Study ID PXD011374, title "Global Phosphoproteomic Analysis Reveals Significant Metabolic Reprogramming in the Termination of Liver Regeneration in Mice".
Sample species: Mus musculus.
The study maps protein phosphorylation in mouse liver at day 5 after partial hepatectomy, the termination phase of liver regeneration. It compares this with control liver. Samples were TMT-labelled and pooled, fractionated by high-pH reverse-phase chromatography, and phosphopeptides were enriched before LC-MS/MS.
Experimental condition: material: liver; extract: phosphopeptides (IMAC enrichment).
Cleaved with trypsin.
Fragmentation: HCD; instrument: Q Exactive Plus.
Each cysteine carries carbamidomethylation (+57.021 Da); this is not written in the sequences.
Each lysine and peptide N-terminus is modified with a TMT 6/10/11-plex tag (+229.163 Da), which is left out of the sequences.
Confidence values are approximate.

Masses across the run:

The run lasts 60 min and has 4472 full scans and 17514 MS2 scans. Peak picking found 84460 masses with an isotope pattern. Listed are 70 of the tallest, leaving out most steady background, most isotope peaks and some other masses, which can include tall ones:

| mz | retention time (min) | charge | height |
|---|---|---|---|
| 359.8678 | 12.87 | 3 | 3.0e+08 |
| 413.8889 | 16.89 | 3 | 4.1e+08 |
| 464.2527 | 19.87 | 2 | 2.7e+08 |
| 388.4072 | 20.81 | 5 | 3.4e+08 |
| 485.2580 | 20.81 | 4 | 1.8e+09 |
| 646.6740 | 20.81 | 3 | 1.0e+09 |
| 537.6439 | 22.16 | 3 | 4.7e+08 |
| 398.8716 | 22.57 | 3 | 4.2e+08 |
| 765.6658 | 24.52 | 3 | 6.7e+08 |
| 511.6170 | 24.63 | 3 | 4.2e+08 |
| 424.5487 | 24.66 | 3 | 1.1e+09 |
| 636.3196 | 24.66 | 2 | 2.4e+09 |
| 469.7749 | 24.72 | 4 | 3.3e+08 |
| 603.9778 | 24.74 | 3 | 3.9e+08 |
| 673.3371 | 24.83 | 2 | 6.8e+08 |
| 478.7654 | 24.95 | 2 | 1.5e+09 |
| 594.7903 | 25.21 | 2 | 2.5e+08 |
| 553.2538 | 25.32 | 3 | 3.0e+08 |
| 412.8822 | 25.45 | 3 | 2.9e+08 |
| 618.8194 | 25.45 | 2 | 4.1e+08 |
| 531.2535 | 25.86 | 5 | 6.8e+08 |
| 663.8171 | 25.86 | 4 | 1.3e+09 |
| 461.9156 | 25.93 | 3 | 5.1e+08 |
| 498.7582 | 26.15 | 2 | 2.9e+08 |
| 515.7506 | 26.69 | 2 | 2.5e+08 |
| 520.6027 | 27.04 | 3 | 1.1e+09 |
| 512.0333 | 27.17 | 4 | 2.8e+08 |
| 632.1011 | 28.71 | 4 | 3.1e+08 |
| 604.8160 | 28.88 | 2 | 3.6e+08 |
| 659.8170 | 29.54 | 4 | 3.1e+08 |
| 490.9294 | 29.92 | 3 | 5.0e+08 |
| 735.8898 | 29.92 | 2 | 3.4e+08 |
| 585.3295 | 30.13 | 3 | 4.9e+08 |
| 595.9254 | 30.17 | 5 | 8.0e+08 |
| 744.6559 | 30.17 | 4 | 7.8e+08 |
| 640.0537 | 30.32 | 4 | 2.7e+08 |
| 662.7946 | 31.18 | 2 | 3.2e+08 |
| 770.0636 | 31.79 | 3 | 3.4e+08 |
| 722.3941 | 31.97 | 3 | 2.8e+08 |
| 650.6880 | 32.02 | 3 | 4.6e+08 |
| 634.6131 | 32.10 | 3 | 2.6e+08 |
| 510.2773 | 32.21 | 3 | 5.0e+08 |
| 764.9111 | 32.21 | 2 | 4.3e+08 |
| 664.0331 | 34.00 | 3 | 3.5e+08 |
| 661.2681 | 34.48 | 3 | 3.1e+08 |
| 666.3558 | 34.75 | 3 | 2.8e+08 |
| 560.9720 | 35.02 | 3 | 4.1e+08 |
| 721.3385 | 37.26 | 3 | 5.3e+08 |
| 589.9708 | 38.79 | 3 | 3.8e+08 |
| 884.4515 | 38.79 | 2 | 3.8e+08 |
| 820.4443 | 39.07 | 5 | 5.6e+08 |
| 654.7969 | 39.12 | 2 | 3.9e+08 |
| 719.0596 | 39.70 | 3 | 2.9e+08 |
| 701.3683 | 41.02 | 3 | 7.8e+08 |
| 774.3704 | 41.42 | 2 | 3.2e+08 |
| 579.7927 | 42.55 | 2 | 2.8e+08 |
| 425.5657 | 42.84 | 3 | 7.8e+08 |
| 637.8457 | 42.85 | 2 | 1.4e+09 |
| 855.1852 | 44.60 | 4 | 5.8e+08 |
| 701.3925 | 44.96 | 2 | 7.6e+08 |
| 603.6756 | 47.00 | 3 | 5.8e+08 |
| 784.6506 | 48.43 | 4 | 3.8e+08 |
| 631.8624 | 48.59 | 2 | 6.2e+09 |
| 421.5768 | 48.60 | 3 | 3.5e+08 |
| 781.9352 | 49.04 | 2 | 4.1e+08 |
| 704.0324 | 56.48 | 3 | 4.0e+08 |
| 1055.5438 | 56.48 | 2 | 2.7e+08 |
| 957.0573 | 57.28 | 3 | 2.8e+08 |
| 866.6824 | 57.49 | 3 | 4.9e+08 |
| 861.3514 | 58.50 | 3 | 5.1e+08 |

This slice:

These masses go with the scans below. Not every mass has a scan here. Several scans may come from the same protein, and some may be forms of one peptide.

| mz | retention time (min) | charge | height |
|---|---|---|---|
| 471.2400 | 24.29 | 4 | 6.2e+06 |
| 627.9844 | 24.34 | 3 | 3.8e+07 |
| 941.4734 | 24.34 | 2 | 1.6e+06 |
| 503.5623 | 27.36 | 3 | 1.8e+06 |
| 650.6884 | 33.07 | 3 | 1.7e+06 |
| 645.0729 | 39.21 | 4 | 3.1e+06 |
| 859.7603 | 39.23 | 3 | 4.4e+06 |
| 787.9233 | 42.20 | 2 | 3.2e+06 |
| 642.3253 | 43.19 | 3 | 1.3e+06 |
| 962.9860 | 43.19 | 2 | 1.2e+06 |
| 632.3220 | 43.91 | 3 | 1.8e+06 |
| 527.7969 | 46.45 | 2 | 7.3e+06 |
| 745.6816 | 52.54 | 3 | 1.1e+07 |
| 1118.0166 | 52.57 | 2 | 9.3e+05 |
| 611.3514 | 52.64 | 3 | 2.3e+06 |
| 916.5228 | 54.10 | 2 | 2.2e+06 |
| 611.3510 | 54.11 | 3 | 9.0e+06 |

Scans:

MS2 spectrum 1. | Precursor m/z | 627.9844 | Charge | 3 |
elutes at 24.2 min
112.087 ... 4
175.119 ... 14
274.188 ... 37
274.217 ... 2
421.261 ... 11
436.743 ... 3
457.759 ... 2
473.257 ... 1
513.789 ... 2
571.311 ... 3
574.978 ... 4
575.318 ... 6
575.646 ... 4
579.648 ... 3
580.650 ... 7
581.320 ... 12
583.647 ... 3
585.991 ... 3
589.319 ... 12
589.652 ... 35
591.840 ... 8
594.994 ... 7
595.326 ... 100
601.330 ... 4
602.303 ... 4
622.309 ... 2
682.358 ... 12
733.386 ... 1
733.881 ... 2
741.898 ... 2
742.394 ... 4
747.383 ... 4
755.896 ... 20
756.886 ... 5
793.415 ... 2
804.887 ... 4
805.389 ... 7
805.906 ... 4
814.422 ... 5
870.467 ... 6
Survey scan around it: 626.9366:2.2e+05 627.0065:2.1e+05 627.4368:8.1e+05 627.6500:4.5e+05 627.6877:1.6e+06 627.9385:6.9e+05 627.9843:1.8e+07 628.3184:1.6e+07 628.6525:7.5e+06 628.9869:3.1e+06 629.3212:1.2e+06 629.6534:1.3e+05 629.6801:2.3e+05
Likeliest peptide: S[+79.9663]SSERRPTTPAEVR [40%]; or SS[+79.9663]SERRPTTPAEVR [35%]; or SSS[+79.9663]ERRPTTPAEVR [20%]
Too few site-determining ions to place the modification firmly.
From: SH2 domain-containing adapter protein B (Shb, Q6PD21)
Interpreted peaks (top candidate): 112.087 is immonium R-NH3; 175.119 is y1; 274.188 is y2; 457.759 is b6-H3PO4 2+; 473.257 is b3-H3PO4; 513.789 is y9 2+; 591.840 is y10 2+; 595.326 is parent-H3PO4 3+; 602.303 is b4-H3PO4; 622.309 is parent-NH3 3+; 755.896 is b12-H3PO4 2+; 804.887 is b12 2+; 805.389 is b12 2+ iso1; 870.467 is y8

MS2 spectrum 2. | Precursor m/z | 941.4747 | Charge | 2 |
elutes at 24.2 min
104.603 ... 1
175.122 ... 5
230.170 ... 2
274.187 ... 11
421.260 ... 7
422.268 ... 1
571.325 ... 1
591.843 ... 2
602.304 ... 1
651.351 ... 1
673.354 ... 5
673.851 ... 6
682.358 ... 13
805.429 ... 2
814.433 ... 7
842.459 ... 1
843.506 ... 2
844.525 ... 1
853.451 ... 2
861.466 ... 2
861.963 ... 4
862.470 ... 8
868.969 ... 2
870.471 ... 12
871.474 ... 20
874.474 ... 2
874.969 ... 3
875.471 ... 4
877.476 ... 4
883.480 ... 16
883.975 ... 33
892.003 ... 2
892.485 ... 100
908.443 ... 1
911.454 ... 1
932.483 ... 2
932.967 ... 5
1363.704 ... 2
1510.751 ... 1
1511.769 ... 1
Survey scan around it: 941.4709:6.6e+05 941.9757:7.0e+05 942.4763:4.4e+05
Likeliest peptide: S[+79.9663]SSERRPTTPAEVR [45%]; or SS[+79.9663]SERRPTTPAEVR [30%]; or SSS[+79.9663]ERRPTTPAEVR [15%]
Too few site-determining ions to place the modification firmly.
From: SH2 domain-containing adapter protein B (Shb, Q6PD21)
Interpreted peaks (top candidate): 175.122 is y1; 230.170 is whole tag; 274.187 is y2; 571.325 is y5; 591.843 is y10 2+; 602.304 is b4-H3PO4; 805.429 is b13-H3PO4 2+; 853.451 is y8-NH3; 870.471 is y8; 892.485 is parent-H3PO4 2+; 932.483 is parent-H2O 2+; 932.967 is parent-NH3 2+

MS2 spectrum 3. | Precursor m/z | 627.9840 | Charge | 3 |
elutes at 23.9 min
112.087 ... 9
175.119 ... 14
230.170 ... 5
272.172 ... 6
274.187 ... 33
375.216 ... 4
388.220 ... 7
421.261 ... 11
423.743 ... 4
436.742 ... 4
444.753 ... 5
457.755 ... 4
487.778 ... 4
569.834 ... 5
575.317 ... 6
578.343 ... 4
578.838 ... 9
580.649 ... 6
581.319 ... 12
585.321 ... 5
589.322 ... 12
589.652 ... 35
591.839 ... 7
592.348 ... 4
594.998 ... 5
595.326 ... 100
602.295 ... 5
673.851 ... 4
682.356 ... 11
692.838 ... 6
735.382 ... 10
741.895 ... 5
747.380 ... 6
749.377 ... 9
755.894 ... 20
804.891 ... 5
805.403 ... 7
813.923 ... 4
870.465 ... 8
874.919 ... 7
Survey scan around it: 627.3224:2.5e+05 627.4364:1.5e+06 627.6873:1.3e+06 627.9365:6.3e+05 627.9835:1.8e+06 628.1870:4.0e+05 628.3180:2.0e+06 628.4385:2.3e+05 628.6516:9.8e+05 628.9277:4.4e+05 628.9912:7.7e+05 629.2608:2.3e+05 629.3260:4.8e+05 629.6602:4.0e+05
Likeliest peptide: S[+79.9663]SSERRPTTPAEVR [40%]; or SS[+79.9663]SERRPTTPAEVR [35%]; or SSS[+79.9663]ERRPTTPAEVR [20%]
Too few site-determining ions to place the modification firmly.
From: SH2 domain-containing adapter protein B (Shb, Q6PD21)
Interpreted peaks (top candidate): 112.087 is immonium R-NH3; 175.119 is y1; 230.170 is whole tag; 274.187 is y2; 457.755 is b6-H3PO4 2+; 591.839 is y10 2+; 595.326 is parent-H3PO4 3+; 602.295 is b4-H3PO4; 755.894 is b12-H3PO4 2+; 804.891 is b12 2+; 870.465 is y8

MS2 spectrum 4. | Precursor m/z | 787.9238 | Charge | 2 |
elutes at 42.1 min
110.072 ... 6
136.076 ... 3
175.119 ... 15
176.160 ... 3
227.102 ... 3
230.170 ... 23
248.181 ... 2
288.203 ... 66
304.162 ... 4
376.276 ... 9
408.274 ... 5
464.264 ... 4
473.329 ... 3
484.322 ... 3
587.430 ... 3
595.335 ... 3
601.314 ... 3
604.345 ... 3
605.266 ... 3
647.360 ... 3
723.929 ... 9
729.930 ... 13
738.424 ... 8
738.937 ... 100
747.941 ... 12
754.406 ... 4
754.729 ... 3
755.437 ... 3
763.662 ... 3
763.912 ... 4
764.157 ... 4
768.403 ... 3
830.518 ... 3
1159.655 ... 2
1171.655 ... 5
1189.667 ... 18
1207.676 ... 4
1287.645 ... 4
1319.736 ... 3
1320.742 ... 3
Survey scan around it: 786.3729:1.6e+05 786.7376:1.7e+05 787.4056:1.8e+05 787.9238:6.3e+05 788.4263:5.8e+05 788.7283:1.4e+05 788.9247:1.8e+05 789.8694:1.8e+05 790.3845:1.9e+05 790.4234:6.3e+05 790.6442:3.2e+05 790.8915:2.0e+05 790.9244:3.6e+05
Likeliest peptide: KS[+79.9663]SSLMDIR [35%]; or KSS[+79.9663]SLMDIR [35%]; or KSSS[+79.9663]LMDIR [30%]
Too few site-determining ions to place the modification firmly.
From: Alsin (Als2, Q920R0)
Interpreted peaks (top candidate): 175.119 is y1; 230.170 is whole tag; 288.203 is y2; 587.430 is b1; 595.335 is b7-H3PO4 2+; 647.360 is y5; 738.937 is parent-H3PO4 2+; 830.518 is b4-H3PO4; 1189.667 is b7-H3PO4; 1287.645 is b7

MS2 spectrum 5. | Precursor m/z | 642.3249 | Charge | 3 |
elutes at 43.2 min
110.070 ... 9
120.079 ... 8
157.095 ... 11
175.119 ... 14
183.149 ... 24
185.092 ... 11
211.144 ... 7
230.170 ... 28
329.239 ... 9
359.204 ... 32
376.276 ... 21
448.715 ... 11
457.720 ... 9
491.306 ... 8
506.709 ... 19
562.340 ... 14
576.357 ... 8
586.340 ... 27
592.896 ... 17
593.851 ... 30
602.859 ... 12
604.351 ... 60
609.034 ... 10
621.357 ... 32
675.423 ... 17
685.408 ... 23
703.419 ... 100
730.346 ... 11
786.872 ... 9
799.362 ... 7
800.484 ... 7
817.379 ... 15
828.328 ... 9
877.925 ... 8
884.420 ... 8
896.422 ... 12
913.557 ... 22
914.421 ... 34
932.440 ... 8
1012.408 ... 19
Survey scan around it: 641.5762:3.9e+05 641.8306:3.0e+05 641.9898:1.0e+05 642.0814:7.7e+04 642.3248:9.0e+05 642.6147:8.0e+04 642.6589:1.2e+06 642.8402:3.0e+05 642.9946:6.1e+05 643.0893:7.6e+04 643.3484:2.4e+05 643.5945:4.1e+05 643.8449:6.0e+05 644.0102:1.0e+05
Likeliest peptide: VTSSVPLPSGGTSS[+79.9663]PSR [75%]; or VTSSVPLPSGGTS[+79.9663]SPSR [15%]; or VTSSVPLPSGGT[+79.9663]SSPSR [10%]
Too few site-determining ions to place the modification firmly.
From: Sorting nexin-17 (Snx17, Q8BVL3)
Interpreted peaks (top candidate): 175.119 is y1; 183.149 is PL-CO internal; 185.092 is PS internal; 211.144 is PL internal; 230.170 is whole tag; 329.239 is b1; 359.204 is y3; 457.720 is y10-H3PO4 2+; 506.709 is y10 2+; 576.357 is a4; 586.340 is b4-H2O; 604.351 is b4; 675.423 is a5; 685.408 is b5-H2O; 703.419 is b5; 730.346 is y8-H3PO4; 817.379 is y9-H3PO4; 828.328 is y8; 913.557 is b7; 1012.408 is y10

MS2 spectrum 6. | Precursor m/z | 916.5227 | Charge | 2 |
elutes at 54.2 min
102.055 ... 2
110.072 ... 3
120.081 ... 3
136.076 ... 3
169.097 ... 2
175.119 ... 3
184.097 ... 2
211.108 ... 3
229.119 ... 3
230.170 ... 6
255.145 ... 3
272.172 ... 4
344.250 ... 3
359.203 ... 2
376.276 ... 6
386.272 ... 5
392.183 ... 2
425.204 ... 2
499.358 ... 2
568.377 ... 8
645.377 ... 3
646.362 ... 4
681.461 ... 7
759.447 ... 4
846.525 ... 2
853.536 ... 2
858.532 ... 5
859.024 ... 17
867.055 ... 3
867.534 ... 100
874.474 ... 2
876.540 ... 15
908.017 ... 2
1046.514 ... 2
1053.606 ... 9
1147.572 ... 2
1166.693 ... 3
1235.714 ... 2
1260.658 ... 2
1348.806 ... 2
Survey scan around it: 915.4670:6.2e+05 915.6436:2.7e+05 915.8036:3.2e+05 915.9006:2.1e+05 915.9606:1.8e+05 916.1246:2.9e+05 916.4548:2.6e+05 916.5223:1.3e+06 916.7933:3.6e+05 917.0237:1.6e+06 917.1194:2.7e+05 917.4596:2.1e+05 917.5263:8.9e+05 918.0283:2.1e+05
Likeliest peptide: RLS[+79.9663]LPGLLSQVSPR [99%]
From: Alsin (Als2, Q920R0)
Interpreted peaks: 175.119 is y1; 230.170 is whole tag; 255.145 is y2-NH3; 272.172 is y2; 359.203 is y3; 386.272 is b1; 499.358 is b2; 568.377 is b3-H3PO4; 681.461 is b4-H3PO4; 867.534 is parent-H3PO4 2+; 908.017 is parent-NH3 2+; 1053.606 is y10; 1166.693 is y11; 1235.714 is y12-H3PO4; 1348.806 is y13-H3PO4

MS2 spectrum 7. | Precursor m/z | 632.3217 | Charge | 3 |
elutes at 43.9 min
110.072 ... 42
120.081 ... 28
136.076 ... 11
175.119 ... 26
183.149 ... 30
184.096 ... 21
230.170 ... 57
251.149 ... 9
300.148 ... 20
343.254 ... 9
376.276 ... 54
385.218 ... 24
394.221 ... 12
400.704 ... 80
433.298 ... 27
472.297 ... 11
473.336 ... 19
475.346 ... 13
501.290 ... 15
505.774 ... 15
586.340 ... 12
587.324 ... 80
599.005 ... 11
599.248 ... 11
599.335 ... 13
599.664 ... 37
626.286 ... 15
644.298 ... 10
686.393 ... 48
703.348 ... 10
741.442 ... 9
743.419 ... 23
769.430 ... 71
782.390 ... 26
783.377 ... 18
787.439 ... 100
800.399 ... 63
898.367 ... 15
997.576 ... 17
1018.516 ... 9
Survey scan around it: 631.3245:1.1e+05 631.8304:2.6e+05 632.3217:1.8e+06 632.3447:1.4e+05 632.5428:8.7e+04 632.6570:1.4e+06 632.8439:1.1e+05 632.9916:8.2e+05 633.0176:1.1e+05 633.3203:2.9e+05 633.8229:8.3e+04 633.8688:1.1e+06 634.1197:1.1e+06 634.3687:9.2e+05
Likeliest peptide: IEDVTPIPSDS[+79.9663]TRR [60%]; or IEDVTPIPSDST[+79.9663]RR [35%]
Too few site-determining ions to place the modification firmly.
From: Small ribosomal subunit protein uS11 (Rps14, P62264)
Interpreted peaks (top candidate): 175.119 is y1; 230.170 is whole tag; 251.149 is y4-H3PO4 2+; 343.254 is b1; 400.704 is y7-H3PO4 2+; 472.297 is b2; 501.290 is y4-H3PO4; 505.774 is y9-H3PO4 2+; 587.324 is b3; 599.664 is parent-H3PO4 3+; 686.393 is b4; 703.348 is y6-H3PO4; 769.430 is b5-H2O; 787.439 is b5; 800.399 is y7-H3PO4; 997.576 is b7

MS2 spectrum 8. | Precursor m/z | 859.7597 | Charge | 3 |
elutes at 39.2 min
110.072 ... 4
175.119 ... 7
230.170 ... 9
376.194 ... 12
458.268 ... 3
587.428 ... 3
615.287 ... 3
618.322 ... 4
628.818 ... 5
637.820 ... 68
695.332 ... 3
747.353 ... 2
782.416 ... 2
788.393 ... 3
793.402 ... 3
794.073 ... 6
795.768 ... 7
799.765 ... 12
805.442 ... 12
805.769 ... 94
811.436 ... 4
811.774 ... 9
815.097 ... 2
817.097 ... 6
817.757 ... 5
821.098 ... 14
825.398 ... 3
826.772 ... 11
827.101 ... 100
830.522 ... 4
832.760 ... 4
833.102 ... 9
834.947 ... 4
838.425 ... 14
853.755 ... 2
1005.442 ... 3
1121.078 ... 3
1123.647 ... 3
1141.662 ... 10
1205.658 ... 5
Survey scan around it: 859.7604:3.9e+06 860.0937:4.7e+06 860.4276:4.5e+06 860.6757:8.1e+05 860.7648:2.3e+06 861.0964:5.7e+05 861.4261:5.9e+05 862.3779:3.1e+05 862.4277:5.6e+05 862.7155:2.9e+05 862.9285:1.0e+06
Likeliest peptide: KS[+79.9663]SSLM[+15.9949]DIREEELEGGSR [40%]; or KSSS[+79.9663]LM[+15.9949]DIREEELEGGSR [35%]; or KSS[+79.9663]SLM[+15.9949]DIREEELEGGSR [25%]
Too few site-determining ions to place the modification firmly.
From: Alsin (Als2, Q920R0)
Interpreted peaks (top candidate): 175.119 is y1; 230.170 is whole tag; 376.194 is y4; 587.428 is b1; 618.322 is y6; 628.818 is y11-H2O 2+; 637.820 is y11 2+; 695.332 is y12 2+; 747.353 is y7; 825.398 is y14 2+; 827.101 is parent-H3PO4 3+; 830.522 is b4-H3PO4; 838.425 is parent-CH4SO 3+; 853.755 is parent-H2O 3+; 1005.442 is y9; 1205.658 is b7-H3PO4

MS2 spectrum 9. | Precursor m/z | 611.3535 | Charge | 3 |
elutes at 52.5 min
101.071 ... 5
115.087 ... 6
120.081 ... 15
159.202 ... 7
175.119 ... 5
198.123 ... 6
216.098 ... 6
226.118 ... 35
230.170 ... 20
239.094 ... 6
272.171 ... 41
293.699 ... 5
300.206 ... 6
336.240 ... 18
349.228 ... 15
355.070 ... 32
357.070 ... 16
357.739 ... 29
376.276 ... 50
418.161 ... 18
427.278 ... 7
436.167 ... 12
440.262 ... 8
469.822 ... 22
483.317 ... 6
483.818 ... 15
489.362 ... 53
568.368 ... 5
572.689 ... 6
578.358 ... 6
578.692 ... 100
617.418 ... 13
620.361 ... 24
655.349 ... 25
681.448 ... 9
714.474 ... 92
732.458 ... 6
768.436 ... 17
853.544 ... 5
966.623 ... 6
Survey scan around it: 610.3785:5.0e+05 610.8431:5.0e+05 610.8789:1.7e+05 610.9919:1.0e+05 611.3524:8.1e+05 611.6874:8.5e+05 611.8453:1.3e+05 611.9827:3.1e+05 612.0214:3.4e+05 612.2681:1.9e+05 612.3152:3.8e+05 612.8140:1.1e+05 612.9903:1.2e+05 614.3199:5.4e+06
Likeliest peptide: RLSLPGLLSQVS[+79.9663]PR [98%]
From: Alsin (Als2, Q920R0)
Interpreted peaks: 101.071 is immonium Q; 175.119 is y1; 230.170 is whole tag; 272.171 is y2; 293.699 is b3 2+; 427.278 is b6 2+; 440.262 is y4-H3PO4; 483.818 is b7 2+; 568.368 is b3-H2O; 578.692 is parent-H3PO4 3+; 655.349 is y6-H3PO4; 768.436 is y7-H3PO4; 853.544 is b6; 966.623 is b7

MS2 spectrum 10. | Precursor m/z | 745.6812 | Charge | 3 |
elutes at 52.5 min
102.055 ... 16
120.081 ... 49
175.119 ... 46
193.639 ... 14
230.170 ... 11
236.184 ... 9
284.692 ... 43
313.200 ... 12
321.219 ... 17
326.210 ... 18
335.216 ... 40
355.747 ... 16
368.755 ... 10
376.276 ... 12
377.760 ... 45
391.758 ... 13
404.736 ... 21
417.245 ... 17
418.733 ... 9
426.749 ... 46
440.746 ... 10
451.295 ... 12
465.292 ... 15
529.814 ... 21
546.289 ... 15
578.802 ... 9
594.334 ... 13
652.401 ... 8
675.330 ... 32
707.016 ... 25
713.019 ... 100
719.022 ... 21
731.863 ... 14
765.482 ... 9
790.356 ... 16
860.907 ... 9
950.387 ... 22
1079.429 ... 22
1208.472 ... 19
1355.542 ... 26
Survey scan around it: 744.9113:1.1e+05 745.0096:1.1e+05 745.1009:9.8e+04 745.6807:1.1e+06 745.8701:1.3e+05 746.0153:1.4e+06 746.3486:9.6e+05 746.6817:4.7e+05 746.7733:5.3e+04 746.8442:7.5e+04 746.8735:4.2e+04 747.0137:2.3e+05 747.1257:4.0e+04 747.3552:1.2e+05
Likeliest peptide: RLS[+79.9663]TIFEECDEELER [95%]
From: Sickle tail protein (Skt, A2AQ25)
Interpreted peaks: 102.055 is immonium E; 120.081 is immonium F; 175.119 is y1; 193.639 is b1 2+; 230.170 is whole tag; 284.692 is b3-H3PO4 2+; 335.216 is b4-H3PO4 2+; 391.758 is b5-H3PO4 2+; 417.245 is y3; 440.746 is b5 2+; 465.292 is b6-H3PO4 2+; 529.814 is b7-H3PO4 2+; 546.289 is y4; 578.802 is b7 2+; 594.334 is b8-H3PO4 2+; 675.330 is y5; 713.019 is parent-H3PO4 3+; 731.863 is b10-H3PO4 2+; 790.356 is y6; 860.907 is b12-H3PO4 2+; 950.387 is y7; 1079.429 is y8; 1208.472 is y9; 1355.542 is y10

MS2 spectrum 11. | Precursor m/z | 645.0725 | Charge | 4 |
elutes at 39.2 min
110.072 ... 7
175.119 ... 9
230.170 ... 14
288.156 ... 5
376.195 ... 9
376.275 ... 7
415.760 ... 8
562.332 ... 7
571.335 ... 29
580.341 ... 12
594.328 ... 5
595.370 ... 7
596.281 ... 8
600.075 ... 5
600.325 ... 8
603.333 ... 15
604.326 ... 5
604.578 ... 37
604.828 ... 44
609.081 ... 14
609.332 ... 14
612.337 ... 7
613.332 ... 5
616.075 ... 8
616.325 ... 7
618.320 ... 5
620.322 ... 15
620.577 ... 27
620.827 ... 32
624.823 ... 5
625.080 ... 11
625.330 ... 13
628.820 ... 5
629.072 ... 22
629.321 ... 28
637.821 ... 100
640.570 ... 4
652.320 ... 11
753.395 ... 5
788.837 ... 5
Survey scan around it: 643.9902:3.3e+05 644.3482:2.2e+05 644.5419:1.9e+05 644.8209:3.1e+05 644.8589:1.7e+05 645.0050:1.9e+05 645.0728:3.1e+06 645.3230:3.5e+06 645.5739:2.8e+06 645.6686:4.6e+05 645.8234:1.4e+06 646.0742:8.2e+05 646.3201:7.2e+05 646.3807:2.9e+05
Likeliest peptide: KS[+79.9663]SSLM[+15.9949]DIREEELEGGSR [35%]; or KSSS[+79.9663]LM[+15.9949]DIREEELEGGSR [30%]; or KSS[+79.9663]SLM[+15.9949]DIREEELEGGSR [25%]
Too few site-determining ions to place the modification firmly.
From: Alsin (Als2, Q920R0)
Interpreted peaks (top candidate): 175.119 is y1; 230.170 is whole tag; 288.156 is SSL internal; 376.195 is y4; 415.760 is b4-H3PO4 2+; 603.333 is b7-H3PO4 2+; 618.320 is y6; 620.577 is parent-H3PO4 4+; 620.827 is parent-H3PO4 4+ iso1; 628.820 is y11-H2O 2+; 629.072 is parent-CH4SO 4+; 629.321 is parent-CH4SO 4+ iso1; 637.821 is y11 2+; 640.570 is parent-H2O 4+; 652.320 is b7 2+

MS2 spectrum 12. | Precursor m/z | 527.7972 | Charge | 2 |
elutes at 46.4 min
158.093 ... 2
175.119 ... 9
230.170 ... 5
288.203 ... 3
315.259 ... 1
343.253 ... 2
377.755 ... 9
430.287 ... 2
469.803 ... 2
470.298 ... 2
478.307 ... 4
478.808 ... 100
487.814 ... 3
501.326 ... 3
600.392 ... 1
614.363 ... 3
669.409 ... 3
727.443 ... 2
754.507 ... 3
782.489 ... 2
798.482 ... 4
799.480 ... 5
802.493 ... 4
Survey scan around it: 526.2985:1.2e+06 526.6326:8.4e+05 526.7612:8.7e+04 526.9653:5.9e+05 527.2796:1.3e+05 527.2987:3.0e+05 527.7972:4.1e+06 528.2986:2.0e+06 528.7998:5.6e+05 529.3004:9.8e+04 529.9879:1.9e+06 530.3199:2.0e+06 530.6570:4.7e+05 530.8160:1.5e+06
Likeliest peptide: LSAVS[+79.9663]LR [90%]
From: Sorting nexin-17 (Snx17, Q8BVL3)
Interpreted peaks: 158.093 is y1-NH3; 175.119 is y1; 230.170 is whole tag; 288.203 is y2; 315.259 is a1; 343.253 is b1; 430.287 is b2; 478.808 is parent-H3PO4 2+; 501.326 is b3; 600.392 is b4; 614.363 is y6-H3PO4; 669.409 is b5-H3PO4

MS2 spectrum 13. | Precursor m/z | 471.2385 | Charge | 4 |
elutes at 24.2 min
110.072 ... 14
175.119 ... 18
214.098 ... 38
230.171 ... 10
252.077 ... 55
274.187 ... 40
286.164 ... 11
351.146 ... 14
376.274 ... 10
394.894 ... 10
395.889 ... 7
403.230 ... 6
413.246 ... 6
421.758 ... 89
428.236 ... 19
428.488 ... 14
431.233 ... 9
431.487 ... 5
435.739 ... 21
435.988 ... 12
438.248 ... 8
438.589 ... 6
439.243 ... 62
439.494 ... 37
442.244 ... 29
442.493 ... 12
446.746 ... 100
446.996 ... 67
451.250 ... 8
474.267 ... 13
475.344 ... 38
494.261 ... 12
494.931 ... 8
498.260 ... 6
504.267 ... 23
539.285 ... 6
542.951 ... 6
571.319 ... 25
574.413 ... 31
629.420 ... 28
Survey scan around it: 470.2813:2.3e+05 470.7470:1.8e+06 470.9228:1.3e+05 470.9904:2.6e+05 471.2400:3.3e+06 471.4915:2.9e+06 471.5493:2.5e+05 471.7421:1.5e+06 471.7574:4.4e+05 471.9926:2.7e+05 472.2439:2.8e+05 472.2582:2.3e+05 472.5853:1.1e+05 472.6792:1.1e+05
Likeliest peptide: S[+79.9663]SSERRPTTPAEVR [50%]; or SS[+79.9663]SERRPTTPAEVR [30%]; or SSS[+79.9663]ERRPTTPAEVR [15%]; or SSSERRPTT[+79.9663]PAEVR [5%]
Too few site-determining ions to place the modification firmly.
From: SH2 domain-containing adapter protein B (Shb, Q6PD21)
Interpreted peaks (top candidate): 175.119 is y1; 230.171 is whole tag; 274.187 is y2; 286.164 is y5 2+; 394.894 is y10 3+; 403.230 is y3; 435.739 is y8 2+; 446.746 is parent-H3PO4 4+; 446.996 is parent-H3PO4 4+ iso1; 474.267 is y4; 571.319 is y5

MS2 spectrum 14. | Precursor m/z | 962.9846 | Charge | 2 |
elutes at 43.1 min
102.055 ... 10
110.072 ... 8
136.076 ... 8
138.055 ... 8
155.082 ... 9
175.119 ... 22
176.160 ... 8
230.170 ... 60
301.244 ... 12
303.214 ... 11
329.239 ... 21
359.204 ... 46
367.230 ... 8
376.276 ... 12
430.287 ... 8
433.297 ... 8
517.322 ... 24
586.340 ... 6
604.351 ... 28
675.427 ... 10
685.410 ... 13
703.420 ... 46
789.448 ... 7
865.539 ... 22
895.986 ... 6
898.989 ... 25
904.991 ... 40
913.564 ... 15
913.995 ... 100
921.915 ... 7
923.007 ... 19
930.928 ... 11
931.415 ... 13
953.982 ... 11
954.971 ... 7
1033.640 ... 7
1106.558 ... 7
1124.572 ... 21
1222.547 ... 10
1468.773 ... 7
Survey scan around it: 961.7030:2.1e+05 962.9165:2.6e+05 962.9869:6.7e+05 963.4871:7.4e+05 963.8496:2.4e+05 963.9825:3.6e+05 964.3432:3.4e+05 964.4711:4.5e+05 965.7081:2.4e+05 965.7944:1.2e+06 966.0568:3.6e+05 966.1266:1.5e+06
Likeliest peptide: VTSSVPLPSGGTSS[+79.9663]PSR [75%]; or VTSSVPLPS[+79.9663]GGTSSPSR [10%]; or VTSSVPLPSGGTS[+79.9663]SPSR [5%]
Too few site-determining ions to place the modification firmly.
From: Sorting nexin-17 (Snx17, Q8BVL3)
Interpreted peaks (top candidate): 175.119 is y1; 230.170 is whole tag; 301.244 is a1; 329.239 is b1; 359.204 is y3; 430.287 is b2; 517.322 is b3; 586.340 is b4-H2O; 604.351 is b4; 675.427 is a5; 685.410 is b5-H2O; 703.420 is b5; 913.564 is b7; 913.995 is parent-H3PO4 2+; 953.982 is parent-H2O 2+; 1124.572 is y12-H3PO4; 1222.547 is y12; 1468.773 is b14-H3PO4

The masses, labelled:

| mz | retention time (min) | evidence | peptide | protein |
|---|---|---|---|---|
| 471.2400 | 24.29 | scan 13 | S[+79.9663]SSERRPTTPAEVR (site uncertain) | Shb |
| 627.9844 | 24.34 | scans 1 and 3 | S[+79.9663]SSERRPTTPAEVR (site uncertain) | Shb |
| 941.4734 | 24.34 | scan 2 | S[+79.9663]SSERRPTTPAEVR (site uncertain) | Shb |
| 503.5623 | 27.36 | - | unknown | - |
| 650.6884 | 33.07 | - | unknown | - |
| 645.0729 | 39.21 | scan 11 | KS[+79.9663]SSLM[+15.9949]DIREEELEGGSR (site uncertain) | Als2 |
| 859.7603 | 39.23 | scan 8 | KS[+79.9663]SSLM[+15.9949]DIREEELEGGSR (site uncertain) | Als2 |
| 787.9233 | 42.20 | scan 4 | KS[+79.9663]SSLMDIR (site uncertain) | Als2 |
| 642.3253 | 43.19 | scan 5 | VTSSVPLPSGGTSS[+79.9663]PSR (site uncertain) | Snx17 |
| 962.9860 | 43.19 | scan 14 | VTSSVPLPSGGTSS[+79.9663]PSR (site uncertain) | Snx17 |
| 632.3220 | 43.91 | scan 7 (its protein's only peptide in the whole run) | IEDVTPIPSDS[+79.9663]TRR (site uncertain) | Rps14 (rests on one peptide) |
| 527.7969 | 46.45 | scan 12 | LSAVS[+79.9663]LR | Snx17 |
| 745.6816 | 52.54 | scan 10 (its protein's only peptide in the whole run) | RLS[+79.9663]TIFEECDEELER | Skt (rests on one peptide) |
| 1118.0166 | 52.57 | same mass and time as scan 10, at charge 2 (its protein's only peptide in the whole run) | RLS[+79.9663]TIFEECDEELER | Skt (rests on one peptide) |
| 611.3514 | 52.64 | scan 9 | RLSLPGLLSQVS[+79.9663]PR | Als2 |
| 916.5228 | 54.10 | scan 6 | RLS[+79.9663]LPGLLSQVSPR | Als2 |
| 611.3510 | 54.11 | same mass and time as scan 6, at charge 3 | RLS[+79.9663]LPGLLSQVSPR | Als2 |

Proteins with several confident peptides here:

- Scans 4, 6, 8, 9 and 11: 3 peptides of Alsin (Als2, Q920R0). These scans cover residues 457-488 of its 1651 residues.
- Scans 5, 12 and 14: 2 peptides of Sorting nexin-17 (Snx17, Q8BVL3). These scans cover residues 323-339 and 436-442 of its 470 residues.